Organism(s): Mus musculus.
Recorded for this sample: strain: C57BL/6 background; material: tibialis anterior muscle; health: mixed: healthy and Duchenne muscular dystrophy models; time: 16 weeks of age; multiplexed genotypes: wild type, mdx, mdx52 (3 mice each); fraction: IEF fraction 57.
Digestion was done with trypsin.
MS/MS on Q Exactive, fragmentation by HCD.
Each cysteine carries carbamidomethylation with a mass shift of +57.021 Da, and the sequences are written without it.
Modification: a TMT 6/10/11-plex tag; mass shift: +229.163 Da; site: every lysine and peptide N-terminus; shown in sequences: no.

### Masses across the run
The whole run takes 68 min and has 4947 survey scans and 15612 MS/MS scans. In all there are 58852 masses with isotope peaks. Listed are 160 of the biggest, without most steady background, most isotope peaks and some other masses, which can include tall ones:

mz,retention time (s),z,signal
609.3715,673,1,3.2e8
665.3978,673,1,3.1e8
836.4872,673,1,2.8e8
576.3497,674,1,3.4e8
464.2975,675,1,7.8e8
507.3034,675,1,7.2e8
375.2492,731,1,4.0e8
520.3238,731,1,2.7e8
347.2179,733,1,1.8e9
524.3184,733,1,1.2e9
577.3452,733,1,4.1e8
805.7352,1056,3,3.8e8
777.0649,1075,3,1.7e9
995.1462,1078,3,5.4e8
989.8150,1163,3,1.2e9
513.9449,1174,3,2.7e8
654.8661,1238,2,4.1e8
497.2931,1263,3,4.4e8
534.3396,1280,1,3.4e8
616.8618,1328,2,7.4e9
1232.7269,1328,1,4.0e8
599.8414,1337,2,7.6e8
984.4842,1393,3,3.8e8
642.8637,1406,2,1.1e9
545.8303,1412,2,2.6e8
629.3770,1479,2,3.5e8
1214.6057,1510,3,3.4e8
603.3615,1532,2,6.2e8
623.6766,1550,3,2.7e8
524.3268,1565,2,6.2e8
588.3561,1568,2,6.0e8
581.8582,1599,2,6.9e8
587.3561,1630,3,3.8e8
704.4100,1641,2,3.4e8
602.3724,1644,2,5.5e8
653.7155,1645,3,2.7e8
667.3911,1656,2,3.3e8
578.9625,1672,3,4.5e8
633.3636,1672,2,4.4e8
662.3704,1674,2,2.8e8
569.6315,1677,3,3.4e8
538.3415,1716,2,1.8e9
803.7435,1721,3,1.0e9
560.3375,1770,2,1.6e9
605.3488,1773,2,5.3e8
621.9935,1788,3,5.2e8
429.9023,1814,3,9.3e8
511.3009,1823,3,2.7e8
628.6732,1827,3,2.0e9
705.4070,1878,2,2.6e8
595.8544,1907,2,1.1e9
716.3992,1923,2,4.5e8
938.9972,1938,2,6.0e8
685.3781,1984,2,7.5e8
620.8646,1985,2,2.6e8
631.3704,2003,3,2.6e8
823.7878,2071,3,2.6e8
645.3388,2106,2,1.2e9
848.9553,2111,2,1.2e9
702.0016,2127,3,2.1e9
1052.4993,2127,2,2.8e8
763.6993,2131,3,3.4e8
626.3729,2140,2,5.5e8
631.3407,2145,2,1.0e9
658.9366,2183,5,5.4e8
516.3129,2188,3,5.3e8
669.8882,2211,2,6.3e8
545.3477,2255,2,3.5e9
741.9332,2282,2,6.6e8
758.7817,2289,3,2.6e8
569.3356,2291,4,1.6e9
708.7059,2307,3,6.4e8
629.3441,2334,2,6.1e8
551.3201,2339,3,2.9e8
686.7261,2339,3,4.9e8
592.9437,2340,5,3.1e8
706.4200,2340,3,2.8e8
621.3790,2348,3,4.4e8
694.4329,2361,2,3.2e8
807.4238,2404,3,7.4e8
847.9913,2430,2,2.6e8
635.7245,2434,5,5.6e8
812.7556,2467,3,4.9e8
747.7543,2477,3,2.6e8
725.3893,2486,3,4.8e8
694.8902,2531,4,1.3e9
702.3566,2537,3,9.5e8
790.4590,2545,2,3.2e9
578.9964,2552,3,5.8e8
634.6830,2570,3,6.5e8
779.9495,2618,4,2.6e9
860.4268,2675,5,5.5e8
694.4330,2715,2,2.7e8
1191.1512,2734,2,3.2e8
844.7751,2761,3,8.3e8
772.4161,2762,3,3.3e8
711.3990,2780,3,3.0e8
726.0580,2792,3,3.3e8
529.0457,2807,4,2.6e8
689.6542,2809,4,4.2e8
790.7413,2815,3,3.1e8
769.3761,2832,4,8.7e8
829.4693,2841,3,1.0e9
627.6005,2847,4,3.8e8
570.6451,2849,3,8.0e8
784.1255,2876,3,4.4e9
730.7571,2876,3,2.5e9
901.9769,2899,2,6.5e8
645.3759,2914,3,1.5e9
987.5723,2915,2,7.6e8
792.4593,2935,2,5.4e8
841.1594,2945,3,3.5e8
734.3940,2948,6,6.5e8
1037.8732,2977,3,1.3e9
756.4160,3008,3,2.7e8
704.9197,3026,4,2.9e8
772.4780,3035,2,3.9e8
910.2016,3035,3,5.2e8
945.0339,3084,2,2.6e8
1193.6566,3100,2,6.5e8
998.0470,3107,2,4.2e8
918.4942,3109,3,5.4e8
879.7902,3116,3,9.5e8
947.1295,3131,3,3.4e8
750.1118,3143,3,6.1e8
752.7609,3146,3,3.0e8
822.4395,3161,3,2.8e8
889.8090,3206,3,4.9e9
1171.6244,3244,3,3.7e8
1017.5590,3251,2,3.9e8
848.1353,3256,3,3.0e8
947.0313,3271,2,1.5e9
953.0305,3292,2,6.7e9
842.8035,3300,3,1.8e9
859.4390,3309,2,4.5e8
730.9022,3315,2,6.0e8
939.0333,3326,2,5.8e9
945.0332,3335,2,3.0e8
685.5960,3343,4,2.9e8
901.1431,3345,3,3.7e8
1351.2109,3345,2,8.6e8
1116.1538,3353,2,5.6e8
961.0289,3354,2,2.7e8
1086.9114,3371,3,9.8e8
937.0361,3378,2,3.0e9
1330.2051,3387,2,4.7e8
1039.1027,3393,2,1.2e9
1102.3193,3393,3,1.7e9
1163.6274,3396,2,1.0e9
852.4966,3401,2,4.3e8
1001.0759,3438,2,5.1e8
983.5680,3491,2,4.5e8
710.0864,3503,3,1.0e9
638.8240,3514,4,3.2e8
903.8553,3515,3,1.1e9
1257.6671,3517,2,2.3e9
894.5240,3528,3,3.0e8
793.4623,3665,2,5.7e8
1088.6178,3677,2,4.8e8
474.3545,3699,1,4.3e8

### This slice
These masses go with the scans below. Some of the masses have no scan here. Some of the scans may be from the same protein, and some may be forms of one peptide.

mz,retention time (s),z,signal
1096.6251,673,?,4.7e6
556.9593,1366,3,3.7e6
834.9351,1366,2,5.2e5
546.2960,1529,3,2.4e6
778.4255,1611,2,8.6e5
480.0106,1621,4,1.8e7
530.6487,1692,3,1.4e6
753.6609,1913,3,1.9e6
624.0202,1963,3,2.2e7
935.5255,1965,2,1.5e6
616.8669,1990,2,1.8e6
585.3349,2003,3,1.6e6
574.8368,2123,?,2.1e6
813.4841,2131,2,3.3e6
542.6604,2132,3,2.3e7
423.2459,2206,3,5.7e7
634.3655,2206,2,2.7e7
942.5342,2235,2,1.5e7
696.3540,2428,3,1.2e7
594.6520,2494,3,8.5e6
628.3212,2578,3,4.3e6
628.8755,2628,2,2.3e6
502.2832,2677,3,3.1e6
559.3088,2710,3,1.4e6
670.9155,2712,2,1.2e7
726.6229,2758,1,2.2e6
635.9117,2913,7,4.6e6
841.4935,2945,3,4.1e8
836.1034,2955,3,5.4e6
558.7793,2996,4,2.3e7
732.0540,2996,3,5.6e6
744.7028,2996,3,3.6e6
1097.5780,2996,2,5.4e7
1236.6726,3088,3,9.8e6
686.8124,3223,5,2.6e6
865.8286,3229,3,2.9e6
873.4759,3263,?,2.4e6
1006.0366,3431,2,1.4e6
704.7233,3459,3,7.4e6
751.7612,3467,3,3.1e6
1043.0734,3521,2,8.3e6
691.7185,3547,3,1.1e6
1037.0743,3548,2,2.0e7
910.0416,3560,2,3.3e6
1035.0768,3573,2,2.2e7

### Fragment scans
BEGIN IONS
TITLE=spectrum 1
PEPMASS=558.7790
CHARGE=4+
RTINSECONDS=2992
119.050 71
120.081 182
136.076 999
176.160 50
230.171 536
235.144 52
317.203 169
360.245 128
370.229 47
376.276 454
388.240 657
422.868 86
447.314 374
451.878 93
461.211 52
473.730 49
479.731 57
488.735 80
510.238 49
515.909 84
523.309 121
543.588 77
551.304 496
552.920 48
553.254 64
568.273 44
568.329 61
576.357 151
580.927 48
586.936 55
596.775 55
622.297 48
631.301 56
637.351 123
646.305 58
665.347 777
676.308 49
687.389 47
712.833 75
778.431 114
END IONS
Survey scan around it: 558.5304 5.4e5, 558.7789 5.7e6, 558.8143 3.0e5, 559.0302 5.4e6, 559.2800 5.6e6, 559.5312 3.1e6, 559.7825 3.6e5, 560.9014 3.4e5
Proposed peptide: SAYNIYVSESFQEAK + a calcium ion in place of two protons (+37.947 Da) (site open) - 0.90
From: Transcription factor A, mitochondrial (Tfam, P40630)
Marked peaks: [(376.276, "y1"), (447.314, "y2"), (488.735, "y6 2+"), (553.254, "y7 2+"), (596.775, "y8 2+"), (646.305, "y9 2+"), (317.203, "b1"), (388.240, "b2"), (551.304, "b3"), (665.347, "b4"), (778.431, "b5"), (479.731, "y6-H2O 2+"), (370.229, "b2-H2O"), (360.245, "a2"), (523.309, "a3"), (637.351, "a4"), (120.081, "Imm-F"), (136.076, "Imm-Y"), (230.171, "cleaved tag")]

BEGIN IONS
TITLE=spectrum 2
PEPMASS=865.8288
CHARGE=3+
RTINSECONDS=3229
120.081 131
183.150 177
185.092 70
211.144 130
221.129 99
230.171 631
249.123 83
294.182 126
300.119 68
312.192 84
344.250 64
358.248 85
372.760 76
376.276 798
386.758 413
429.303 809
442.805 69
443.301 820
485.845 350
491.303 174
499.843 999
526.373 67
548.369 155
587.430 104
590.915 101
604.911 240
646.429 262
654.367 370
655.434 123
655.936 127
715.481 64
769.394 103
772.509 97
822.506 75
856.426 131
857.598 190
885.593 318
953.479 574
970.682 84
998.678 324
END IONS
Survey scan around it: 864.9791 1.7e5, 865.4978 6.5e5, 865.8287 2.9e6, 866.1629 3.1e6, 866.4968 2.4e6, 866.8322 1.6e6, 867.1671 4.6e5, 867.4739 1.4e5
Proposed peptide: KQGLLPLTFADPSDYN(+0.98)K - 0.99
From: Aconitate hydratase, mitochondrial (Aco2, Q99KI0)
Marked peaks: [(376.276, "y1"), (491.303, "y2"), (654.367, "y3"), (769.394, "y4"), (856.426, "y5"), (953.479, "y6"), (587.430, "b1"), (715.481, "b2"), (358.248, "b2 2+"), (772.509, "b3"), (386.758, "b3 2+"), (885.593, "b4"), (443.301, "b4 2+"), (998.678, "b5"), (499.843, "b5 2+"), (548.369, "b6 2+"), (604.911, "b7 2+"), (655.434, "b8 2+"), (646.429, "b8-H2O 2+"), (857.598, "a4"), (970.682, "a5"), (183.150, "LP-CO internal"), (185.092, "PS internal"), (211.144, "LP internal"), (221.129, "TF-CO internal"), (249.123, "TF internal"), (294.182, "PLT-H2O internal"), (300.119, "DPS internal"), (312.192, "PLT internal"), (120.081, "Imm-F"), (230.171, "cleaved tag"), (655.936, "b8 2+ iso1")]

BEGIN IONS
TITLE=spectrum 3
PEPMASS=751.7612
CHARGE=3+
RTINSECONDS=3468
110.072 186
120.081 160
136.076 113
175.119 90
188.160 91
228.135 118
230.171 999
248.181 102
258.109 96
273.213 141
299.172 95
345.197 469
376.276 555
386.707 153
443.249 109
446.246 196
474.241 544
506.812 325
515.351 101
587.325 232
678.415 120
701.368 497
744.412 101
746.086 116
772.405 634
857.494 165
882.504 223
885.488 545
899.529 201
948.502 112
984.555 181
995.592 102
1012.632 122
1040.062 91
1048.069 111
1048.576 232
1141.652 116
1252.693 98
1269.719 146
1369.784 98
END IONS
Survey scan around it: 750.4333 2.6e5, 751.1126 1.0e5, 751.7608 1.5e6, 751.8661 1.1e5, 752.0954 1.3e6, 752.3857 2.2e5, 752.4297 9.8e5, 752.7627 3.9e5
Proposed peptide: DEINALVQELGFYRK - 0.99
From: Selenoprotein M (Selenom, Q8VHC3)
Marked peaks: [(376.276, "y1"), (899.529, "y5"), (506.812, "y6 2+"), (1141.652, "y7"), (1269.719, "y8"), (345.197, "b1"), (474.241, "b2"), (587.325, "b3"), (701.368, "b4"), (772.405, "b5"), (885.488, "b6"), (984.555, "b7"), (515.351, "y2-NH3"), (678.415, "y3-NH3"), (882.504, "y5-NH3"), (995.592, "y6-NH3"), (1252.693, "y8-NH3"), (446.246, "a2"), (744.412, "a5"), (857.494, "a6"), (746.086, "precursor-NH3 3+"), (228.135, "IN internal"), (258.109, "QE internal"), (299.172, "INA internal"), (120.081, "Imm-F"), (136.076, "Imm-Y"), (230.171, "cleaved tag")]

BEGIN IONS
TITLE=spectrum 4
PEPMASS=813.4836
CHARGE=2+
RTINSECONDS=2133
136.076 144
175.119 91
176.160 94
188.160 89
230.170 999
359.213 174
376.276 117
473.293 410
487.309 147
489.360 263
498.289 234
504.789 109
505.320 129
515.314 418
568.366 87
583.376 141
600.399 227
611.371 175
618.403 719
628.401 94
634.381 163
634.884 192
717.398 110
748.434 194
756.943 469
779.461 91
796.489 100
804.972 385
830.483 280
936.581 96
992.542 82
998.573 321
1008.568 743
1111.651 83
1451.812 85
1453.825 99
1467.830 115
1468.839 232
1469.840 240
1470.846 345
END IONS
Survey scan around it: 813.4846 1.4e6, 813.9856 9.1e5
Proposed peptide: Q(+0.98)RLPAPDEKI - 0.99
From: Glycogen phosphorylase, muscle form (Pygm, Q9WUB3)
Marked peaks: [(489.360, "y2"), (618.403, "y3"), (830.483, "y5"), (998.573, "y7"), (1111.651, "y8"), (634.381, "y9 2+"), (359.213, "b1"), (515.314, "b2"), (628.401, "b3"), (796.489, "b5"), (1008.568, "b7"), (504.789, "b7 2+"), (498.289, "b2-NH3"), (611.371, "b3-NH3"), (779.461, "b5-NH3"), (600.399, "a3"), (804.972, "precursor-NH3 2+"), (487.309, "EK internal"), (230.170, "cleaved tag"), (634.884, "y9 2+ iso1")]

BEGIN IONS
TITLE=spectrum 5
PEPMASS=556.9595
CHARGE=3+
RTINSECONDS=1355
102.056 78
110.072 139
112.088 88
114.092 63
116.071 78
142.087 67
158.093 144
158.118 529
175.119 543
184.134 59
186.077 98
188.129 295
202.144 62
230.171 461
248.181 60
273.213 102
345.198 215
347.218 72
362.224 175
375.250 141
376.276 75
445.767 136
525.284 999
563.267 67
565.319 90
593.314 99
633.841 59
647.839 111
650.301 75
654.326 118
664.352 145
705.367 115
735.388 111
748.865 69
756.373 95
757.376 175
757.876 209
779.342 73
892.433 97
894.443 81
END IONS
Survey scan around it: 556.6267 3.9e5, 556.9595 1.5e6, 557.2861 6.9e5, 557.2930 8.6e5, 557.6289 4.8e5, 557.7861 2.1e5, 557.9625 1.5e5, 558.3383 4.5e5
Proposed peptide: DW(+31.99)SETGKAER - 0.90
From: Carnosine N-methyltransferase (Carnmt1, Q80UY1)
Marked peaks: [(175.119, "y1"), (445.767, "y6 2+"), (345.198, "b1"), (563.267, "b2"), (650.301, "b3"), (779.342, "b4"), (647.839, "b7 2+"), (158.093, "y1-NH3"), (654.326, "y9-NH3 2+"), (102.056, "Imm-E"), (112.088, "Imm-R-NH3"), (230.171, "cleaved tag")]

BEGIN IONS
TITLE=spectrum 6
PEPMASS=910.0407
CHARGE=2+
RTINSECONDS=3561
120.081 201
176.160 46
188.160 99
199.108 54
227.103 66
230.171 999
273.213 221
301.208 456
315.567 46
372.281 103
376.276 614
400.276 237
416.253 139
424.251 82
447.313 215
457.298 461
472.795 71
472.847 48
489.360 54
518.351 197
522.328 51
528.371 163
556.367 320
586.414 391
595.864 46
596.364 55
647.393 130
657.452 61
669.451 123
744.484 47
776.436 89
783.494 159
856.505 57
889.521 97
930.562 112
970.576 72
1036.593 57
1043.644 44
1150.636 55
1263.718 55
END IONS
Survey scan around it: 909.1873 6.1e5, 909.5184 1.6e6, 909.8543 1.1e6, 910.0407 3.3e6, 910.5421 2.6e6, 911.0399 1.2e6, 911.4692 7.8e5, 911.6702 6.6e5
Proposed peptide: AVGVLNFLEEAAK - 0.99
From: tRNA pseudouridine synthase-like 1 (Pusl1, A2ADA5)
Marked peaks: [(376.276, "y1"), (447.313, "y2"), (518.351, "y3"), (647.393, "y4"), (776.436, "y5"), (889.521, "y6"), (1036.593, "y7"), (1150.636, "y8"), (1263.718, "y9"), (301.208, "b1"), (400.276, "b2"), (457.298, "b3"), (556.367, "b4"), (669.451, "b5"), (783.494, "b6"), (930.562, "b7"), (1043.644, "b8"), (273.213, "a1"), (372.281, "a2"), (528.371, "a4"), (120.081, "Imm-F"), (230.171, "cleaved tag")]

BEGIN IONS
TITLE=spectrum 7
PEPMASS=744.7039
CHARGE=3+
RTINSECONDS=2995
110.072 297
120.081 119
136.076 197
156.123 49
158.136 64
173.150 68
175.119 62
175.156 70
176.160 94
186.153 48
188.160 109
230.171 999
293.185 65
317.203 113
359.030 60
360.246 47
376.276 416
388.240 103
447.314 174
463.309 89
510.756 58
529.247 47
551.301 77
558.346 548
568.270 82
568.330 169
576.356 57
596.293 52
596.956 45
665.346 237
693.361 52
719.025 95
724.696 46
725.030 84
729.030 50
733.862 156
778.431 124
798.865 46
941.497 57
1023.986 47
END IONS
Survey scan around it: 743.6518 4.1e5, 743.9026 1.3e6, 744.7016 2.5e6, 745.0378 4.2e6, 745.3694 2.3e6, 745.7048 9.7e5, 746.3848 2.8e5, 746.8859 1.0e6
The same neutral mass as scan 1, at another charge and at about the same time. The peaks in common include that scan's b1, b2, b3, b4, b5, y1 and y2.
Proposed peptide: SAYNIYVSESFQEAK with a calcium ion in place of two protons (+37.947 Da); the site is not settled - 0.90
From: Transcription factor A, mitochondrial (Tfam, P40630)
Marked peaks: [(376.276, "y1"), (447.314, "y2"), (317.203, "b1"), (388.240, "b2"), (551.301, "b3"), (665.346, "b4"), (778.431, "b5"), (941.497, "b6"), (596.293, "y3-H2O"), (360.246, "a2"), (120.081, "Imm-F"), (136.076, "Imm-Y"), (230.171, "cleaved tag")]

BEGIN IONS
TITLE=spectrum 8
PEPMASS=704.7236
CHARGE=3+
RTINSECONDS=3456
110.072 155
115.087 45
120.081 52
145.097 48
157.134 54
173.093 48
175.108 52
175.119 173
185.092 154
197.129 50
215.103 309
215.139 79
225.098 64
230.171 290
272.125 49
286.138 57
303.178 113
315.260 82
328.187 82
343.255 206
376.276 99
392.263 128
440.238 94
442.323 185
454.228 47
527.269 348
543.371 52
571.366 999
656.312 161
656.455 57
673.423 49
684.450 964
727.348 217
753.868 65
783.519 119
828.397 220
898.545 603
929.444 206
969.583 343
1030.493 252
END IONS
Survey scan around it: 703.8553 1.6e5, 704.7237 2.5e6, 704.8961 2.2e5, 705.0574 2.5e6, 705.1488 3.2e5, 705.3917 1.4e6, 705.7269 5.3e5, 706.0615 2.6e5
Proposed peptide: IVEIVDAITTTAQ(+0.98)SHQR - 0.99
From: ATP-dependent 6-phosphofructokinase, muscle type (Pfkm, P47857)
Marked peaks: [(175.119, "y1"), (303.178, "y2"), (440.238, "y3"), (527.269, "y4"), (656.312, "y5"), (727.348, "y6"), (828.397, "y7"), (929.444, "y8"), (1030.493, "y9"), (343.255, "b1"), (442.323, "b2"), (571.366, "b3"), (684.450, "b4"), (783.519, "b5"), (898.545, "b6"), (969.583, "b7"), (315.260, "a1"), (543.371, "a3"), (656.455, "a4"), (145.097, "TA-CO internal"), (173.093, "TA internal"), (197.129, "IT-H2O internal"), (215.103, "VD internal"), (215.139, "IT internal"), (225.098, "SH internal"), (286.138, "VDA internal"), (328.187, "IVD internal"), (110.072, "Imm-H"), (230.171, "cleaved tag")]

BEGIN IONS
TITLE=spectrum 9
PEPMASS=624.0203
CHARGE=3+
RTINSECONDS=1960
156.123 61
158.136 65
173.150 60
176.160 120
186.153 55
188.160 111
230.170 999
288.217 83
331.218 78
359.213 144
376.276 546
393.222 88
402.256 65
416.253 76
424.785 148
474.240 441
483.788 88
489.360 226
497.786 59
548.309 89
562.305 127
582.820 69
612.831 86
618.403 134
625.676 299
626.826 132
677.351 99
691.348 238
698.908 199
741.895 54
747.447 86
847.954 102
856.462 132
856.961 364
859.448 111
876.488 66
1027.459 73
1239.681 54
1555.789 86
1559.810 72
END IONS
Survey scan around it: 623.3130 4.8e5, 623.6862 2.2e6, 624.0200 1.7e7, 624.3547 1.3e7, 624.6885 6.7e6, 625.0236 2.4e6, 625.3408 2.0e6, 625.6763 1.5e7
Proposed peptide: EDKYEEEIK - 0.99
From: Tropomyosin alpha-1 chain (Tpm1, P58771) (or a close relative)
Marked peaks: [(376.276, "y1"), (489.360, "y2"), (618.403, "y3"), (747.447, "y4"), (876.488, "y5"), (698.908, "y7 2+"), (359.213, "b1"), (474.240, "b2"), (416.253, "b3 2+"), (497.786, "b4 2+"), (562.305, "b5 2+"), (626.826, "b6 2+"), (691.348, "b7 2+"), (331.218, "a1"), (230.170, "cleaved tag")]

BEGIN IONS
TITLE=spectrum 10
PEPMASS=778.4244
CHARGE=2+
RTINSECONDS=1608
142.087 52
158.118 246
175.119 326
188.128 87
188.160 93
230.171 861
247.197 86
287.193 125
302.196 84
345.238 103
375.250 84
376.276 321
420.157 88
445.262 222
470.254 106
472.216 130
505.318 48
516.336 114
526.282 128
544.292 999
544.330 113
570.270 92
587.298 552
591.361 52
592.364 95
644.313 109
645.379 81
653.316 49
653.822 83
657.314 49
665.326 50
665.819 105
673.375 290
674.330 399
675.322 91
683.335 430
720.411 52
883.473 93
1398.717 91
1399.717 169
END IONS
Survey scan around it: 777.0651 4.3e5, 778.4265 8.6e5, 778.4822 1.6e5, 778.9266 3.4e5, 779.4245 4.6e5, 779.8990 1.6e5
Proposed peptide: GGTVEYTNEK - 0.99
From: Piezo-type mechanosensitive ion channel component 1 (Piezo1, E2JF22)
Marked peaks: [(376.276, "y1"), (505.318, "y2"), (720.411, "y4"), (883.473, "y5"), (287.193, "b1"), (445.262, "b3"), (544.330, "b4"), (673.375, "b5"), (516.336, "a4"), (645.379, "a5"), (230.171, "cleaved tag")]

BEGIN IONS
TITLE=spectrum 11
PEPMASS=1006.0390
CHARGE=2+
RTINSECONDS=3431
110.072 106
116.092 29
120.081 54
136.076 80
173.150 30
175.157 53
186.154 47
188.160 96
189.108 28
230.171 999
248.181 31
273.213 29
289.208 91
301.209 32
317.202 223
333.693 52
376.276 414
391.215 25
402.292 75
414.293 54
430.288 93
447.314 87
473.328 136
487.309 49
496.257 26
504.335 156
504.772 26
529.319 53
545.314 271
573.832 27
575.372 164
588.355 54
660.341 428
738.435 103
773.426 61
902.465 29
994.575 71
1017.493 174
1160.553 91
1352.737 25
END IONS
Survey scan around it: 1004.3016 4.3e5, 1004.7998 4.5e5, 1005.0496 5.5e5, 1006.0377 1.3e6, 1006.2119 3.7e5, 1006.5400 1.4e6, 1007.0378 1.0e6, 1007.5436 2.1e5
Proposed peptide: SIDDLEDE(+14.02)LYAQK - 0.90
From: Tropomyosin alpha-1 chain (Tpm1, P58771)
Marked peaks: [(376.276, "y1"), (504.335, "y2"), (575.372, "y3"), (738.435, "y4"), (994.575, "y6"), (317.202, "b1"), (430.288, "b2"), (545.314, "b3"), (660.341, "b4"), (773.426, "b5"), (902.465, "b6"), (1017.493, "b7"), (1160.553, "b8"), (487.309, "y2-NH3"), (289.208, "a1"), (402.292, "a2"), (136.076, "Imm-Y"), (230.171, "cleaved tag")]

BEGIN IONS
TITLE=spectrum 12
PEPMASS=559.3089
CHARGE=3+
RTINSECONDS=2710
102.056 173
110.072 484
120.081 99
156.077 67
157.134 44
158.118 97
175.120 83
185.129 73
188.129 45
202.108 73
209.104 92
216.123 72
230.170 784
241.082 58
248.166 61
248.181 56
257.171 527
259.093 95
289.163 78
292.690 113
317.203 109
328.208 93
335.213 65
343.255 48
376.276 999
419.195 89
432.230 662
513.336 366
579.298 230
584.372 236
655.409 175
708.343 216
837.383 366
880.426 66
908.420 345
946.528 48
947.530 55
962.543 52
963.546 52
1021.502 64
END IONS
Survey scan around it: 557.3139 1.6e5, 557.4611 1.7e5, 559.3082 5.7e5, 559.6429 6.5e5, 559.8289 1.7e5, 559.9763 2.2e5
Proposed peptide: SN(+0.98)FEEALAAHK - 0.99
From: Protein disulfide-isomerase (P4hb, P09103)
Marked peaks: [(376.276, "y1"), (513.336, "y2"), (257.171, "y2 2+"), (584.372, "y3"), (292.690, "y3 2+"), (655.409, "y4"), (328.208, "y4 2+"), (317.203, "b1"), (432.230, "b2"), (579.298, "b3"), (708.343, "b4"), (837.383, "b5"), (908.420, "b6"), (1021.502, "b7"), (880.426, "a6"), (157.134, "AL-CO internal"), (185.129, "AL internal"), (209.104, "AH internal"), (241.082, "EE-H2O internal"), (259.093, "EE internal"), (102.056, "Imm-E"), (110.072, "Imm-H"), (120.081, "Imm-F"), (230.170, "cleaved tag")]

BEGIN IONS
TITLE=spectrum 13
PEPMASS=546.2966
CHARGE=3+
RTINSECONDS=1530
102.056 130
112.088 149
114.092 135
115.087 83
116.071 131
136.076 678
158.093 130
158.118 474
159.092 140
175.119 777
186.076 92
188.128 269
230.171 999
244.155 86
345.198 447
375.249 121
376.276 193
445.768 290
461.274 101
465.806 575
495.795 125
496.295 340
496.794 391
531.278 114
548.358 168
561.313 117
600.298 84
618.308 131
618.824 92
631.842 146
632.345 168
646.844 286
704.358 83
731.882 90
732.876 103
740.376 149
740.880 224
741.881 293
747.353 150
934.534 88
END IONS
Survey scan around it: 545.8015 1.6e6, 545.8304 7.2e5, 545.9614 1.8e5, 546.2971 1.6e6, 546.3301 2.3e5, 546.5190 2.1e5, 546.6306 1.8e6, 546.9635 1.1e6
Compared with scan 5, this peptide measures about 31.99 Da lighter. Recurring here: that scan's b1, y1 and y6 2+. Moved by the same mass, divided by the ion's charge: that scan's b2 to 531.278, b3 to 618.308, b4 to 747.353, b7 2+ to 631.842.
Proposed peptide: DWSETGKAER - 0.99
From: Carnosine N-methyltransferase (Carnmt1, Q80UY1)
Marked peaks: [(175.119, "y1"), (445.768, "y6 2+"), (646.844, "y9 2+"), (345.198, "b1"), (531.278, "b2"), (618.308, "b3"), (747.353, "b4"), (631.842, "b7 2+"), (731.882, "b9 2+"), (158.093, "y1-NH3"), (600.298, "b3-H2O"), (102.056, "Imm-E"), (112.088, "Imm-R-NH3"), (159.092, "Imm-W"), (230.171, "cleaved tag"), (632.345, "b7 2+ iso1")]

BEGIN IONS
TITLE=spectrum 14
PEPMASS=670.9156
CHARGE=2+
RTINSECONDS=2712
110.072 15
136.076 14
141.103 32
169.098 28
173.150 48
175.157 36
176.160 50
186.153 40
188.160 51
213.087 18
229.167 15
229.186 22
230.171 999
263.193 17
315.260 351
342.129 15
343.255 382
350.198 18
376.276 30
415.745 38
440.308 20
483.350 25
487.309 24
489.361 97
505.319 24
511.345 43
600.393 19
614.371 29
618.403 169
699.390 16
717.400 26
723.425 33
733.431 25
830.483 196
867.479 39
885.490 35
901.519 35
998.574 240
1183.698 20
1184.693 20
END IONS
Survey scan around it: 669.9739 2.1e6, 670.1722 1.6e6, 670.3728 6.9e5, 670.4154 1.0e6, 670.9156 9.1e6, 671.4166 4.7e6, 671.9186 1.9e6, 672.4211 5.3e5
Relative to scan 4, this peptide measures about 285.14 Da lighter. The peaks in common include that scan's y2, y3, y5 and y7. Shifted by that mass: scan 4's b5 to 511.345 (b3 here), b7 to 723.425 (b5 here).
Proposed peptide: LPAPDEKI - 0.99
From: Glycogen phosphorylase, muscle form (Pygm, Q9WUB3)
Marked peaks: [(489.361, "y2"), (618.403, "y3"), (733.431, "y4"), (830.483, "y5"), (415.745, "y5 2+"), (901.519, "y6"), (998.574, "y7"), (343.255, "b1"), (440.308, "b2"), (511.345, "b3"), (723.425, "b5"), (600.393, "y3-H2O"), (315.260, "a1"), (483.350, "a3"), (141.103, "PA-CO internal"), (169.098, "PA internal"), (213.087, "PD internal"), (342.129, "PDE internal"), (487.309, "EK internal"), (699.390, "PDEK internal"), (867.479, "PAPDEK internal"), (230.171, "cleaved tag")]

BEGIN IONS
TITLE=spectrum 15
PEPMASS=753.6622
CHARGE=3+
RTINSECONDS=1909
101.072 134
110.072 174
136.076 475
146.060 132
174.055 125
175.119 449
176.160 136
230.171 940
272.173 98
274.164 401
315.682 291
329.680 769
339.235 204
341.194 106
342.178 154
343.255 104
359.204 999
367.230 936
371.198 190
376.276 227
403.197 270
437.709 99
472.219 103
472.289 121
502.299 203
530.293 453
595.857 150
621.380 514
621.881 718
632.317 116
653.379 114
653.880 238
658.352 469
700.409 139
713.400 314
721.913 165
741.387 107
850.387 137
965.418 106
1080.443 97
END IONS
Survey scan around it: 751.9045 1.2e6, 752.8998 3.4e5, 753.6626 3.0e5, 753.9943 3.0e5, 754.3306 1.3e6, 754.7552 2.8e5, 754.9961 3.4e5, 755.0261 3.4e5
Proposed peptide: HYQM(+15.99)SSEADDW(+31.99)CIPSR - 0.90
From: [Pyruvate dehydrogenase (acetyl-transferring)] kinase isozyme 4, mitochondrial (Pdk4, O70571)
Marked peaks: [(175.119, "y1"), (359.204, "y3"), (472.289, "y4"), (632.317, "y5"), (850.387, "y6"), (965.418, "y7"), (1080.443, "y8"), (367.230, "b1"), (530.293, "b2"), (658.352, "b3"), (329.680, "b3 2+"), (403.197, "b4 2+"), (341.194, "y3-H2O"), (342.178, "y3-NH3"), (741.387, "b4-CH4SO"), (437.709, "b5-H2O 2+"), (339.235, "a1"), (502.299, "a2"), (101.072, "Imm-Q"), (110.072, "Imm-H"), (136.076, "Imm-Y"), (230.171, "cleaved tag")]

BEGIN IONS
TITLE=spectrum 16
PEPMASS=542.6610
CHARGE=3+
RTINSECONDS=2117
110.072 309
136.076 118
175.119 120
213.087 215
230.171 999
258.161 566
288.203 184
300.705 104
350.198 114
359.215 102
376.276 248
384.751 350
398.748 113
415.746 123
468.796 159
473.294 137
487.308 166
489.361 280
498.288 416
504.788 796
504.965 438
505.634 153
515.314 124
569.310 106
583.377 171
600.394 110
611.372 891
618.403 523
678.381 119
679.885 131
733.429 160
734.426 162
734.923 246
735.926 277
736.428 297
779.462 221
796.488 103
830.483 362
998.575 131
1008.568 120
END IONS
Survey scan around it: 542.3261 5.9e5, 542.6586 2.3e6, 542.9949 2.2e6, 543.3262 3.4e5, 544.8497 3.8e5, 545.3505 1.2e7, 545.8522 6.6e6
The same neutral mass as scan 4, in a different charge state and at about the same time. Shared peaks include that scan's b2, b5, b7, b7 2+, y2, y3, y5 and y7.
Proposed peptide: Q(+0.98)RLPAPDEKI - 0.99
From: Glycogen phosphorylase, muscle form (Pygm, Q9WUB3)
Marked peaks: [(489.361, "y2"), (618.403, "y3"), (733.429, "y4"), (830.483, "y5"), (415.746, "y5 2+"), (998.575, "y7"), (359.215, "b1"), (515.314, "b2"), (258.161, "b2 2+"), (796.488, "b5"), (398.748, "b5 2+"), (1008.568, "b7"), (504.788, "b7 2+"), (569.310, "b8 2+"), (600.394, "y3-H2O"), (498.288, "b2-NH3"), (611.372, "b3-NH3"), (779.462, "b5-NH3"), (213.087, "PD internal"), (487.308, "EK internal"), (230.171, "cleaved tag")]

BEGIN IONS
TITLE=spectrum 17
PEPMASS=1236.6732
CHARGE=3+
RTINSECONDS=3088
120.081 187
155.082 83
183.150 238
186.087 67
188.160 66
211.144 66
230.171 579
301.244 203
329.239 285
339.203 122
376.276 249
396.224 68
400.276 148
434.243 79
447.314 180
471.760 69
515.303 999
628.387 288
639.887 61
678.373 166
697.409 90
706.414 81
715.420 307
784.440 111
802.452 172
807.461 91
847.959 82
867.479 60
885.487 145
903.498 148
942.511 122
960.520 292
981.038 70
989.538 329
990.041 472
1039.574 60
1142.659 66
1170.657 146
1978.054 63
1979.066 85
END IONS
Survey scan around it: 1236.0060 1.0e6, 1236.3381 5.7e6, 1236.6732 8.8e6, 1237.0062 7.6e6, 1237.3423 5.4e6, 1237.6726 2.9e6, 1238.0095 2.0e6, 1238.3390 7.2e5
Proposed peptide: VADLSSTGPIQGAGFVPSVGTEENKTCVAK selected as M+1 - 0.99
From: Microtubule-associated protein (Map4, A0A0G2JFH2)
Marked peaks: [(376.276, "y1"), (447.314, "y2"), (706.414, "y4"), (807.461, "y5"), (639.887, "y7 2+"), (847.959, "y11 2+"), (1978.054, "y14"), (989.538, "y14 2+"), (329.239, "b1"), (400.276, "b2"), (515.303, "b3"), (628.387, "b4"), (715.420, "b5"), (802.452, "b6"), (903.498, "b7"), (960.520, "b8"), (1170.657, "b10"), (697.409, "b5-H2O"), (784.440, "b6-H2O"), (885.487, "b7-H2O"), (942.511, "b8-H2O"), (301.244, "a1"), (1142.659, "a10"), (155.082, "GP internal"), (183.150, "PI-CO internal"), (186.087, "QG internal"), (211.144, "PI internal"), (339.203, "PIQ internal"), (396.224, "GPIQ internal"), (120.081, "Imm-F"), (230.171, "cleaved tag"), (990.041, "y14 2+ iso1"), (1979.066, "y14 iso1")]

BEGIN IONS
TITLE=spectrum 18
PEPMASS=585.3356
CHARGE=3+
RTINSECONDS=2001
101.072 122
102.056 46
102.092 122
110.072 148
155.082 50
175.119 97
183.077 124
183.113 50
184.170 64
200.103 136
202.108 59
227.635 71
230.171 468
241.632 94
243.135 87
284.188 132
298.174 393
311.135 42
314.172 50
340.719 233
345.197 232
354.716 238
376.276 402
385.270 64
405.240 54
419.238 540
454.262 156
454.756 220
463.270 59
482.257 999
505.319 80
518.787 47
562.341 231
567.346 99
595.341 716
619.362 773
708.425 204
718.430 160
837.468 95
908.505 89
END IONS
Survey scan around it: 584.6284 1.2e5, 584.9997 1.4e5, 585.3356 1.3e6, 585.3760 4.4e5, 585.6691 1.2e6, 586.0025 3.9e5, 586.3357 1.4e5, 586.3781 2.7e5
Proposed peptide: DHLIEAQVGGEK - 0.99
From: Aconitate hydratase, mitochondrial (Aco2, Q99KI0)
Marked peaks: [(376.276, "y1"), (505.319, "y2"), (562.341, "y3"), (619.362, "y4"), (718.430, "y5"), (345.197, "b1"), (482.257, "b2"), (241.632, "b2 2+"), (595.341, "b3"), (298.174, "b3 2+"), (708.425, "b4"), (354.716, "b4 2+"), (837.468, "b5"), (419.238, "b5 2+"), (908.505, "b6"), (454.756, "b6 2+"), (518.787, "b7 2+"), (454.262, "a2"), (567.346, "a3"), (200.103, "AQ internal"), (243.135, "IE internal"), (314.172, "IEA internal"), (101.072, "Imm-Q"), (102.056, "Imm-E"), (110.072, "Imm-H"), (230.171, "cleaved tag")]

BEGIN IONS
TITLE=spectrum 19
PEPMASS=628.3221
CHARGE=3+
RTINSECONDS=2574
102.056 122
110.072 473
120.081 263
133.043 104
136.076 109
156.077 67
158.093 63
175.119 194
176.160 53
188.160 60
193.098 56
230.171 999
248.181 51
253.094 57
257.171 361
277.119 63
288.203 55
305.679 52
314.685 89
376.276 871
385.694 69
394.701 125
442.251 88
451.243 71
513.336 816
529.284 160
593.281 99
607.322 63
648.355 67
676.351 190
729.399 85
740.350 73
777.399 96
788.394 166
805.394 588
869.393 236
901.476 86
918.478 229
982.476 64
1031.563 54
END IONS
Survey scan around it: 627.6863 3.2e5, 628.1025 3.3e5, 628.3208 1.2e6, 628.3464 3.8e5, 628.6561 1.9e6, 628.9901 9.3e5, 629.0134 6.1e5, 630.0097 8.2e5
Proposed peptide: M(+15.99)ESFELLCDHK - 0.99
From: Regulator of microtubule dynamics protein 2 (Rmdn2, Q8BSE0)
Marked peaks: [(376.276, "y1"), (513.336, "y2"), (257.171, "y2 2+"), (314.685, "y3 2+"), (788.394, "y4"), (394.701, "y4 2+"), (901.476, "y5"), (451.243, "y5 2+"), (593.281, "b3"), (740.350, "b4"), (869.393, "b5"), (982.476, "b6"), (305.679, "y3-H2O 2+"), (385.694, "y4-H2O 2+"), (442.251, "b2-CH4SO"), (529.284, "b3-CH4SO"), (676.351, "b4-CH4SO"), (805.394, "b5-CH4SO"), (918.478, "b6-CH4SO"), (1031.563, "b7-CH4SO"), (253.094, "DH internal"), (277.119, "FE internal"), (102.056, "Imm-E"), (110.072, "Imm-H"), (120.081, "Imm-F"), (133.043, "Imm-C(cam)"), (230.171, "cleaved tag")]

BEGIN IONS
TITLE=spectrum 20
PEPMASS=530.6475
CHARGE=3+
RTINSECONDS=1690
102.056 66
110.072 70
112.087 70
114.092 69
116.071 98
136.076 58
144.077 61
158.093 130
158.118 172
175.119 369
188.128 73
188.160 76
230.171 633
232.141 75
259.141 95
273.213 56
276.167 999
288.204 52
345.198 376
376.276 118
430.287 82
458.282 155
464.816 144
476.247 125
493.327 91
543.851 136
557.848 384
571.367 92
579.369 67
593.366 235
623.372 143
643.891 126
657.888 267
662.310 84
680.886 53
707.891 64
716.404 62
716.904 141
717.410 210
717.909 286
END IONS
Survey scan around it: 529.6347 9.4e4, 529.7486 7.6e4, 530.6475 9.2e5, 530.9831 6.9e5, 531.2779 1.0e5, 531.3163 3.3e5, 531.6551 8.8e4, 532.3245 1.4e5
Proposed peptide: DIIKGEAETR - 0.99
From: Insulin receptor (Insr, P15208)
Marked peaks: [(175.119, "y1"), (276.167, "y2"), (476.247, "y4"), (662.310, "y6"), (623.372, "y9 2+"), (345.198, "b1"), (458.282, "b2"), (571.367, "b3"), (464.816, "b4 2+"), (493.327, "b5 2+"), (557.848, "b6 2+"), (593.366, "b7 2+"), (657.888, "b8 2+"), (158.093, "y1-NH3"), (259.141, "y2-NH3"), (430.287, "a2"), (102.056, "Imm-E"), (112.087, "Imm-R-NH3"), (230.171, "cleaved tag")]

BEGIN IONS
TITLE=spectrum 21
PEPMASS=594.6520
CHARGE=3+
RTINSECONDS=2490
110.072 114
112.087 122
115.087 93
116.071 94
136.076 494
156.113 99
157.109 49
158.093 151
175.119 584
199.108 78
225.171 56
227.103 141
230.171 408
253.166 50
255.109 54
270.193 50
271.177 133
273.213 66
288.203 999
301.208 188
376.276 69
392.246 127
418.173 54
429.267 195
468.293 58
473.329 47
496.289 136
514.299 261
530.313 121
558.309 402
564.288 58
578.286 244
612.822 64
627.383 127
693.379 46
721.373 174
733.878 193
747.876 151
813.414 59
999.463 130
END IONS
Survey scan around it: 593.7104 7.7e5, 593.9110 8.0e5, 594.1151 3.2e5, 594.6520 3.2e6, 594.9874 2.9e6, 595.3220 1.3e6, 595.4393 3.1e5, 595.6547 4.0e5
Proposed peptide: AQEYYDRIPELR - 0.99
From: Glycogen phosphorylase, muscle form (Pygm, Q9WUB3)
Marked peaks: [(175.119, "y1"), (288.203, "y2"), (514.299, "y4"), (627.383, "y5"), (392.246, "y6 2+"), (612.822, "y9 2+"), (301.208, "b1"), (429.267, "b2"), (558.309, "b3"), (721.373, "b4"), (999.463, "b6"), (578.286, "b7 2+"), (747.876, "b10 2+"), (157.109, "y1-H2O"), (158.093, "y1-NH3"), (270.193, "y2-H2O"), (271.177, "y2-NH3"), (496.289, "y4-H2O"), (273.213, "a1"), (530.313, "a3"), (693.379, "a4"), (199.108, "PE-CO internal"), (227.103, "PE internal"), (112.087, "Imm-R-NH3"), (136.076, "Imm-Y"), (230.171, "cleaved tag")]

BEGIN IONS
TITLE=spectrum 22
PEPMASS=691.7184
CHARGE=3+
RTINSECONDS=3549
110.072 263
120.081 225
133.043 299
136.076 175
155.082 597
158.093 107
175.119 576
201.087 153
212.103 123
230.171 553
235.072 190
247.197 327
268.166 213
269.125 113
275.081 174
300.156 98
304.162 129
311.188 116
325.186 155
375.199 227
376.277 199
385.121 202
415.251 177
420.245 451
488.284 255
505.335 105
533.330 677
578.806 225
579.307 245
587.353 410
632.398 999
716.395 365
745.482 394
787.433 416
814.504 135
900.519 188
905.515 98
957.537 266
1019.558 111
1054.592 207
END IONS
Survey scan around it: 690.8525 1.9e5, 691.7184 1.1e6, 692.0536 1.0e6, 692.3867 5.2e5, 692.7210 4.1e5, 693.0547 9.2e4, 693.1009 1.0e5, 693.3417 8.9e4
Proposed peptide: W(+3.99)LVLCNPGLAEVIAER - 0.90
From: Glycogen phosphorylase, muscle form (Pygm, Q9WUB3)
Marked peaks: [(175.119, "y1"), (304.162, "y2"), (375.199, "y3"), (488.284, "y4"), (587.353, "y5"), (716.395, "y6"), (787.433, "y7"), (900.519, "y8"), (957.537, "y9"), (1054.592, "y10"), (420.245, "b1"), (533.330, "b2"), (632.398, "b3"), (745.482, "b4"), (905.515, "b5"), (1019.558, "b6"), (158.093, "y1-NH3"), (505.335, "a2"), (155.082, "PG internal"), (201.087, "AE internal"), (212.103, "NP internal"), (268.166, "PGL internal"), (269.125, "NPG internal"), (275.081, "CN internal"), (300.156, "AEV internal"), (133.043, "Imm-C(cam)"), (230.171, "cleaved tag")]

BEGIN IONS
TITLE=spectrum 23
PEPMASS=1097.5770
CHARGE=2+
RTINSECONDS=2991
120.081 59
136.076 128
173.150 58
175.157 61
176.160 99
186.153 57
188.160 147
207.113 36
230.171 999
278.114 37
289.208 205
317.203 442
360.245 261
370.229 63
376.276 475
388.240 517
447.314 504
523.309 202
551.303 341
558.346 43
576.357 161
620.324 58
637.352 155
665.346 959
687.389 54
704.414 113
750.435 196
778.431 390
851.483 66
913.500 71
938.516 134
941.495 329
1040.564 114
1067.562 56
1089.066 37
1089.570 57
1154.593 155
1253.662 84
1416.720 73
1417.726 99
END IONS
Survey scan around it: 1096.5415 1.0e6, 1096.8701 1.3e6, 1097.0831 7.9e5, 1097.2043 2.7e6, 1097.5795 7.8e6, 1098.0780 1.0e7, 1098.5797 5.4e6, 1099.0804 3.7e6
Compared with scan 1, the neutral mass is about 37.95 Da lighter. Shared peaks include that scan's b1, b2, b3, b4, b5, y1 and y2.
Proposed peptide: SAYNIYVSESFQEAK - 0.99
From: Transcription factor A, mitochondrial (Tfam, P40630)
Marked peaks: [(376.276, "y1"), (447.314, "y2"), (576.357, "y3"), (704.414, "y4"), (851.483, "y5"), (938.516, "y6"), (1067.562, "y7"), (1154.593, "y8"), (1253.662, "y9"), (1416.720, "y10"), (317.203, "b1"), (388.240, "b2"), (551.303, "b3"), (665.346, "b4"), (778.431, "b5"), (941.495, "b6"), (1040.564, "b7"), (558.346, "y3-H2O"), (687.389, "y4-NH3"), (370.229, "b2-H2O"), (289.208, "a1"), (360.245, "a2"), (523.309, "a3"), (637.352, "a4"), (750.435, "a5"), (913.500, "a6"), (1089.066, "precursor-NH3 2+"), (278.114, "YN internal"), (120.081, "Imm-F"), (136.076, "Imm-Y"), (230.171, "cleaved tag"), (1089.570, "precursor-NH3 2+ iso1"), (1417.726, "y10 iso1")]

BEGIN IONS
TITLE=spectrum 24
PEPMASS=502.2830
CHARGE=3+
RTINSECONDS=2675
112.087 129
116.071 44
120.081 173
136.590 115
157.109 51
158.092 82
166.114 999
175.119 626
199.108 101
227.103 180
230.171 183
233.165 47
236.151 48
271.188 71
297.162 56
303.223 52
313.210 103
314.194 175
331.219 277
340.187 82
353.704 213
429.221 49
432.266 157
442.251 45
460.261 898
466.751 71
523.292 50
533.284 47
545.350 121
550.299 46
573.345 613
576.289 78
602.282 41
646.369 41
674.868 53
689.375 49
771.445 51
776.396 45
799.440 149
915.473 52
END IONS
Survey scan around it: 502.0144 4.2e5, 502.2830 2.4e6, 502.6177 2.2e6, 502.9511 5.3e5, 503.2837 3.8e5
Proposed peptide: TELPELFDRR - 0.99
From: Tyrosine--tRNA ligase, mitochondrial (Yars2, Q8BYL4)
Marked peaks: [(175.119, "y1"), (166.114, "y2 2+"), (297.162, "y4 2+"), (353.704, "y5 2+"), (466.751, "y7 2+"), (523.292, "y8 2+"), (331.219, "b1"), (460.261, "b2"), (573.345, "b3"), (799.440, "b5"), (157.109, "y1-H2O"), (158.092, "y1-NH3"), (313.210, "y2-H2O"), (314.194, "y2-NH3"), (429.221, "y3-NH3"), (576.289, "y4-NH3"), (689.375, "y5-NH3"), (915.473, "y7-NH3"), (442.251, "b2-H2O"), (303.223, "a1"), (432.266, "a2"), (545.350, "a3"), (771.445, "a5"), (199.108, "PE-CO internal"), (227.103, "PE internal"), (340.187, "ELP internal"), (602.282, "PELFD internal"), (112.087, "Imm-R-NH3"), (120.081, "Imm-F"), (230.171, "cleaved tag")]

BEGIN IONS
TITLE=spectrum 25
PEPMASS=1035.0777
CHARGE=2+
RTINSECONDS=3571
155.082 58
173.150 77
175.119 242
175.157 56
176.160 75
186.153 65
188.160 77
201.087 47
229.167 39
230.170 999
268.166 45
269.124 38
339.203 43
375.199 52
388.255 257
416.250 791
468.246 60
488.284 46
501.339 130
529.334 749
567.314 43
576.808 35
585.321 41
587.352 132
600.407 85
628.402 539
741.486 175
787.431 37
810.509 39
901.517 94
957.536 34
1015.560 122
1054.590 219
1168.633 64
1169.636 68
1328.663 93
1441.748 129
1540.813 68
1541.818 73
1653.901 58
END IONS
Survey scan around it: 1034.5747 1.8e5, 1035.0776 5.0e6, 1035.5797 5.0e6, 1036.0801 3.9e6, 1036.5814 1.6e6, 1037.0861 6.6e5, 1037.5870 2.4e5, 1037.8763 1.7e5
Relative to scan 22, this peptide measures about 3.99 Da lighter. The peaks in common include scan 22's y1, y3, y4, y5, y7, y9 and y10. Moved by the same mass: scan 22's b1 to 416.250, b2 to 529.334, b3 to 628.402, b4 to 741.486, b5 to 901.517.
Proposed peptide: WLVLCNPGLAEVIAER - 0.99
From: Glycogen phosphorylase, muscle form (Pygm, Q9WUB3)
Marked peaks: [(175.119, "y1"), (375.199, "y3"), (488.284, "y4"), (587.352, "y5"), (787.431, "y7"), (957.536, "y9"), (1054.590, "y10"), (1168.633, "y11"), (1328.663, "y12"), (1441.748, "y13"), (1540.813, "y14"), (1653.901, "y15"), (416.250, "b1"), (529.334, "b2"), (628.402, "b3"), (741.486, "b4"), (901.517, "b5"), (1015.560, "b6"), (1169.636, "b8"), (388.255, "a1"), (501.339, "a2"), (600.407, "a3"), (155.082, "PG internal"), (201.087, "AE internal"), (268.166, "PGL internal"), (269.124, "NPG internal"), (339.203, "PGLA internal"), (468.246, "PGLAE internal"), (567.314, "PGLAEV internal"), (230.170, "cleaved tag"), (1541.818, "y14 iso1")]

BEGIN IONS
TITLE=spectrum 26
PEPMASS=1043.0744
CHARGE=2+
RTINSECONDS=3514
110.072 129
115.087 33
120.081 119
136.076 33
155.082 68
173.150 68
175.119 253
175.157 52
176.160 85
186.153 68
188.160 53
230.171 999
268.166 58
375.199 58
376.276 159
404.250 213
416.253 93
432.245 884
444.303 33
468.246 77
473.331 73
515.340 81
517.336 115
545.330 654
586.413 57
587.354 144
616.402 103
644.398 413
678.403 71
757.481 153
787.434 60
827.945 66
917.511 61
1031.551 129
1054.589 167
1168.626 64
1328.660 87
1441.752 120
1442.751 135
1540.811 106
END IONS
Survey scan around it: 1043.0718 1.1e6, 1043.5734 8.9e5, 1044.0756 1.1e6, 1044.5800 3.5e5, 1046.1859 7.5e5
Relative to scan 25, this peptide measures about 15.99 Da heavier. Recurring here: scan 25's y3, y5, y7, y10, y11, y12, y13 and y14. Moved by the same mass: scan 25's b1 to 432.245, b2 to 545.330, b3 to 644.398, b4 to 757.481, b5 to 917.511.
Proposed peptide: W(+15.99)LVLCNPGLAEVIAER - 0.75; alternatively anything else - 0.25
From: Glycogen phosphorylase, muscle form (Pygm, Q9WUB3), if the peptide is right
Marked peaks: [(175.119, "y1"), (375.199, "y3"), (587.354, "y5"), (787.434, "y7"), (1054.589, "y10"), (1168.626, "y11"), (1328.660, "y12"), (1441.752, "y13"), (1540.811, "y14"), (432.245, "b1"), (545.330, "b2"), (644.398, "b3"), (757.481, "b4"), (917.511, "b5"), (1031.551, "b6"), (404.250, "a1"), (517.336, "a2"), (616.402, "a3"), (155.082, "PG internal"), (268.166, "PGL internal"), (468.246, "PGLAE internal"), (230.171, "cleaved tag"), (1442.751, "y13 iso1")]

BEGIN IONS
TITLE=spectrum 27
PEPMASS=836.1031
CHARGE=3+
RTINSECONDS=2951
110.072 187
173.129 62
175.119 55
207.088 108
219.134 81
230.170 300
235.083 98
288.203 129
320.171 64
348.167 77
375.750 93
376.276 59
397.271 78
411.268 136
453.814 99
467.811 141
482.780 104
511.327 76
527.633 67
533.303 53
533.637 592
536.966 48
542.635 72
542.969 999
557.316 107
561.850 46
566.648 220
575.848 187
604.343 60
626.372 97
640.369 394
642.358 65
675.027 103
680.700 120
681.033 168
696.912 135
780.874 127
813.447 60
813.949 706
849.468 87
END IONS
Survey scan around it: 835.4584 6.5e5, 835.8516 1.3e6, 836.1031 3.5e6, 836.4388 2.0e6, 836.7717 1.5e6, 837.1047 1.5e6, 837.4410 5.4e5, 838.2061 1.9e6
Proposed peptide: YKAISEELD(-18.01)HALNDM(+15.99)TSI - 0.85; alternatively anything else - 0.15
From: Tropomyosin alpha-1 chain (Tpm1, P58771)
Marked peaks: [(219.134, "y2"), (375.750, "b2 2+"), (411.268, "b3 2+"), (467.811, "b4 2+"), (511.327, "b5 2+"), (575.848, "b6 2+"), (640.369, "b7 2+"), (696.912, "b8 2+"), (813.949, "b10 2+"), (849.468, "b11 2+"), (348.167, "LD(-18.01)H internal"), (110.072, "Imm-H"), (230.170, "cleaved tag")]

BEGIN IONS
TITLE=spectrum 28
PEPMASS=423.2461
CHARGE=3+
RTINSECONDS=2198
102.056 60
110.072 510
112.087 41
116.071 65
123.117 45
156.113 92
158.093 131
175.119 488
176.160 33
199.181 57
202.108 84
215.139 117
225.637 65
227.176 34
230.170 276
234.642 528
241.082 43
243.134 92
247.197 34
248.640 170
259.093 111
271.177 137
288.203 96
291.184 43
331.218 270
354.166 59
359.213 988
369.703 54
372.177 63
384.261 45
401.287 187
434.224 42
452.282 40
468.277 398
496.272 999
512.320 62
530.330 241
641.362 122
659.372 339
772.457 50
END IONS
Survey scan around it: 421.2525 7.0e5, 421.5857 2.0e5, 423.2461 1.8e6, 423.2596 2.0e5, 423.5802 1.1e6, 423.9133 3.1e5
Proposed peptide: EHIEELLR - 0.99
From: COP9 signalosome complex subunit 2 (Cops2, P61202)
Marked peaks: [(175.119, "y1"), (288.203, "y2"), (401.287, "y3"), (530.330, "y4"), (659.372, "y5"), (772.457, "y6"), (359.213, "b1"), (496.272, "b2"), (248.640, "b2 2+"), (369.703, "b4 2+"), (434.224, "b5 2+"), (158.093, "y1-NH3"), (271.177, "y2-NH3"), (384.261, "y3-NH3"), (512.320, "y4-H2O"), (641.362, "y5-H2O"), (331.218, "a1"), (468.277, "a2"), (199.181, "LL-CO internal"), (215.139, "IE-CO internal"), (227.176, "LL internal"), (241.082, "EE-H2O internal"), (243.134, "IE internal"), (259.093, "EE internal"), (354.166, "IEE-H2O internal"), (372.177, "IEE internal"), (102.056, "Imm-E"), (110.072, "Imm-H"), (112.087, "Imm-R-NH3"), (230.170, "cleaved tag")]

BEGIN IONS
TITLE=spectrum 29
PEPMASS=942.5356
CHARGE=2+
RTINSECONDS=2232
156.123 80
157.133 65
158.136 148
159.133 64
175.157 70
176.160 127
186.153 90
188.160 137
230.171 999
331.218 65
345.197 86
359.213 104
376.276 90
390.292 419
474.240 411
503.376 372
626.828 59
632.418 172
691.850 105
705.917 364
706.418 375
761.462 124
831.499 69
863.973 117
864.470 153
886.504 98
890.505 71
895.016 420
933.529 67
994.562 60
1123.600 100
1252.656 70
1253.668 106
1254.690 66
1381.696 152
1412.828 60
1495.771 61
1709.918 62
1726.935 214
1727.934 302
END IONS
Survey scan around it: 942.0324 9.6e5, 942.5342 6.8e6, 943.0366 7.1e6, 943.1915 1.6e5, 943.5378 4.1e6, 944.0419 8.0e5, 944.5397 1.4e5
Proposed peptide: unknown

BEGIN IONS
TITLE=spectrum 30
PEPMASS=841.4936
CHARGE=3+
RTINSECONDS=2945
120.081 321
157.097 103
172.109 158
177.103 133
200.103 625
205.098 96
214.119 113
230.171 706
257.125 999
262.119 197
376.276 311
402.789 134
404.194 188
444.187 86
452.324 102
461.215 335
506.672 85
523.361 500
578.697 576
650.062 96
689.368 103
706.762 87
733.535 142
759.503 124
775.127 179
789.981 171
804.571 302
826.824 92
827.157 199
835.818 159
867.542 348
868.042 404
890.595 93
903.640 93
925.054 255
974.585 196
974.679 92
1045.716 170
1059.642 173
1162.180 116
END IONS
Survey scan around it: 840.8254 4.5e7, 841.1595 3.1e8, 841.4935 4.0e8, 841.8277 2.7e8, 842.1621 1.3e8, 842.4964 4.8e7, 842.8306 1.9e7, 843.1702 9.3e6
Proposed peptide: unassigned

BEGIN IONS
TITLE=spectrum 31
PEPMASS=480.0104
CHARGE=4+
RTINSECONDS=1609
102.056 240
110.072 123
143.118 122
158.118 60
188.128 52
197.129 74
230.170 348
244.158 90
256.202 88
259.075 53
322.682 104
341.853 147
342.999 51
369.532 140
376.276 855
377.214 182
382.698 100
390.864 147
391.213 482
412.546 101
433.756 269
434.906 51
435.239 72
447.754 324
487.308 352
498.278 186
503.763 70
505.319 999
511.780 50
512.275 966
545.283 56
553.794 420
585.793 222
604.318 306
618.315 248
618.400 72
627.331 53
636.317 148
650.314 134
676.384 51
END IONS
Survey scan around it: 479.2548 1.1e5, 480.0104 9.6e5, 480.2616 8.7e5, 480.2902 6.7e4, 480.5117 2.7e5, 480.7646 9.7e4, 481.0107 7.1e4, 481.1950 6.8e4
Proposed peptide: EREHLEM(+15.99)ELEK - 0.99
From: Kinectin (Ktn1, Q61595)
Marked peaks: [(376.276, "y1"), (505.319, "y2"), (618.400, "y3"), (322.682, "b3 2+"), (391.213, "b4 2+"), (447.754, "b5 2+"), (512.275, "b6 2+"), (341.853, "b6 3+"), (585.793, "b7 2+"), (390.864, "b7 3+"), (650.314, "b8 2+"), (487.308, "y2-H2O"), (244.158, "y2-H2O 2+"), (627.331, "b3-NH3"), (382.698, "b4-NH3 2+"), (503.763, "b6-NH3 2+"), (102.056, "Imm-E"), (110.072, "Imm-H"), (230.170, "cleaved tag")]

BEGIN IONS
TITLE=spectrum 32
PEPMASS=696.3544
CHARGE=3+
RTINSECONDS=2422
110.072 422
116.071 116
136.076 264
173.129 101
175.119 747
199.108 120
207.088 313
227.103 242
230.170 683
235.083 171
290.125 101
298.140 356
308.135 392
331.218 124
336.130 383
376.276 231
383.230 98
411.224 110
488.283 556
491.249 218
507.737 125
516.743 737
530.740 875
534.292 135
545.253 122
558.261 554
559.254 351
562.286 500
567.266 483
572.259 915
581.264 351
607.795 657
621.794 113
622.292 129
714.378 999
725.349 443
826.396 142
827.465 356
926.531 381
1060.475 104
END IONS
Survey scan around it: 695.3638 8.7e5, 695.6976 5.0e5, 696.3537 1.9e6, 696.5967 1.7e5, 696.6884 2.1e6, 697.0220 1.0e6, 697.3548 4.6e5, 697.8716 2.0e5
Proposed peptide: TCAYTN(-17.03)HTVLPEALER - 0.75; alternatively anything else - 0.25
From: Glycogen phosphorylase, muscle form (Pygm, Q9WUB3) (or a close relative), if the peptide is right
Marked peaks: [(175.119, "y1"), (488.283, "y4"), (714.378, "y6"), (827.465, "y7"), (926.531, "y8"), (331.218, "b1"), (491.249, "b2"), (562.286, "b3"), (725.349, "b4"), (826.396, "b5"), (1060.475, "b7"), (530.740, "b7 2+"), (581.264, "b8 2+"), (572.259, "b8-H2O 2+"), (621.794, "b9-H2O 2+"), (534.292, "a3"), (199.108, "PE-CO internal"), (207.088, "N(-17.03)H-CO internal"), (227.103, "PE internal"), (235.083, "N(-17.03)H internal"), (298.140, "PEA internal"), (336.130, "TN(-17.03)H internal"), (411.224, "LPEA internal"), (110.072, "Imm-H"), (136.076, "Imm-Y"), (230.170, "cleaved tag"), (622.292, "b9-H2O 2+ iso1")]

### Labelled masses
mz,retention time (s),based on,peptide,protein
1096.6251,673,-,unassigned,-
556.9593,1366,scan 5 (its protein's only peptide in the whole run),DW(+31.99)SETGKAER,Carnmt1 (rests on one peptide)
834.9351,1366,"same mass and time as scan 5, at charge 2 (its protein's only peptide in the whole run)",DW(+31.99)SETGKAER,Carnmt1 (rests on one peptide)
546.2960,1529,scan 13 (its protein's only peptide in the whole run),DWSETGKAER,Carnmt1 (rests on one peptide)
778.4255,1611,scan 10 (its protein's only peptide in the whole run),GGTVEYTNEK,Piezo1 (rests on one peptide)
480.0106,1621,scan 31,EREHLEM(+15.99)ELEK,Ktn1
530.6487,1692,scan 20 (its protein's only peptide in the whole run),DIIKGEAETR,Insr (rests on one peptide)
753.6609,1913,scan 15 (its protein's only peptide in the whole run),HYQM(+15.99)SSEADDW(+31.99)CIPSR,Pdk4 (rests on one peptide)
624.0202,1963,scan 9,EDKYEEEIK,Tpm1 (or a close relative)
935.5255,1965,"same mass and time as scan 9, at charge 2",EDKYEEEIK,Tpm1 (or a close relative)
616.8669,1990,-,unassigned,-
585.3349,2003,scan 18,DHLIEAQVGGEK,Aco2
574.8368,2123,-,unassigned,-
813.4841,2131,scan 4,Q(+0.98)RLPAPDEKI,Pygm
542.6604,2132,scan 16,Q(+0.98)RLPAPDEKI,Pygm
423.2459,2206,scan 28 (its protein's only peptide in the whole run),EHIEELLR,Cops2 (rests on one peptide)
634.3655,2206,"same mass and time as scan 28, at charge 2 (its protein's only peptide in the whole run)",EHIEELLR,Cops2 (rests on one peptide)
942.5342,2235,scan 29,unassigned,-
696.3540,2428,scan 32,TCAYTN(-17.03)HTVLPEALER (uncertain),"Pygm (or a close relative), if the peptide is right"
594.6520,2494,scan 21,AQEYYDRIPELR,Pygm
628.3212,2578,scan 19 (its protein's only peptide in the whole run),M(+15.99)ESFELLCDHK,Rmdn2 (rests on one peptide)
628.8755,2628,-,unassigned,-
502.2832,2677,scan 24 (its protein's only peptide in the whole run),TELPELFDRR,Yars2 (rests on one peptide)
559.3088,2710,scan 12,SN(+0.98)FEEALAAHK,P4hb
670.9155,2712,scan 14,LPAPDEKI,Pygm
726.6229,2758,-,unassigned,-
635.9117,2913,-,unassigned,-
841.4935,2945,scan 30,unassigned,-
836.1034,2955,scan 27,YKAISEELD(-18.01)HALNDM(+15.99)TSI,Tpm1
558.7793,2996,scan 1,"SAYNIYVSESFQEAK, carrying a calcium ion in place of two protons (+37.947 Da) at an undetermined site",Tfam
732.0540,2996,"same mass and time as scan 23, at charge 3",SAYNIYVSESFQEAK,Tfam
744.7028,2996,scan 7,SAYNIYVSESFQEAK with a calcium ion in place of two protons (+37.947 Da) (unlocalised),Tfam
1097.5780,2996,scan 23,SAYNIYVSESFQEAK,Tfam
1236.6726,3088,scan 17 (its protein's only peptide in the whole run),VADLSSTGPIQGAGFVPSVGTEENKTCVAK selected as M+1,Map4 (rests on one peptide)
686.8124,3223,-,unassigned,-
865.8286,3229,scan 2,KQGLLPLTFADPSDYN(+0.98)K,Aco2
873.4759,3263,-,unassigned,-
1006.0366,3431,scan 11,SIDDLEDE(+14.02)LYAQK,Tpm1
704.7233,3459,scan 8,IVEIVDAITTTAQ(+0.98)SHQR,Pfkm
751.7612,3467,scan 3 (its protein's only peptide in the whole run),DEINALVQELGFYRK,Selenom (rests on one peptide)
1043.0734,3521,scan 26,W(+15.99)LVLCNPGLAEVIAER (uncertain),"Pygm, if the peptide is right"
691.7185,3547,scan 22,W(+3.99)LVLCNPGLAEVIAER,Pygm
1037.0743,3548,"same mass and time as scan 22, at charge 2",W(+3.99)LVLCNPGLAEVIAER,Pygm
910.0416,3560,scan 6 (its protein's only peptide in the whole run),AVGVLNFLEEAAK,Pusl1 (rests on one peptide)
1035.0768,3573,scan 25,WLVLCNPGLAEVIAER,Pygm

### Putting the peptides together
- Scans 2 and 18: 2 peptides of Aconitate hydratase, mitochondrial (Aco2, Q99KI0). These scans cover residues 127-138 and 701-717 of its 780 residues.
- Scans 4, 14, 16, 21, 22 and 25: 4 peptides of Glycogen phosphorylase, muscle form (Pygm, Q9WUB3). These scans cover residues 492-507, 729-740 and 833-842 of its 842 residues. Scans 26 and 32 may belong here too.
- Scans 9, 11 and 27: 3 peptides of Tropomyosin alpha-1 chain (Tpm1, P58771). These scans cover residues 218-226, 252-264 and 267-284 of its 284 residues. 1 of the peptides could also come from a close relative.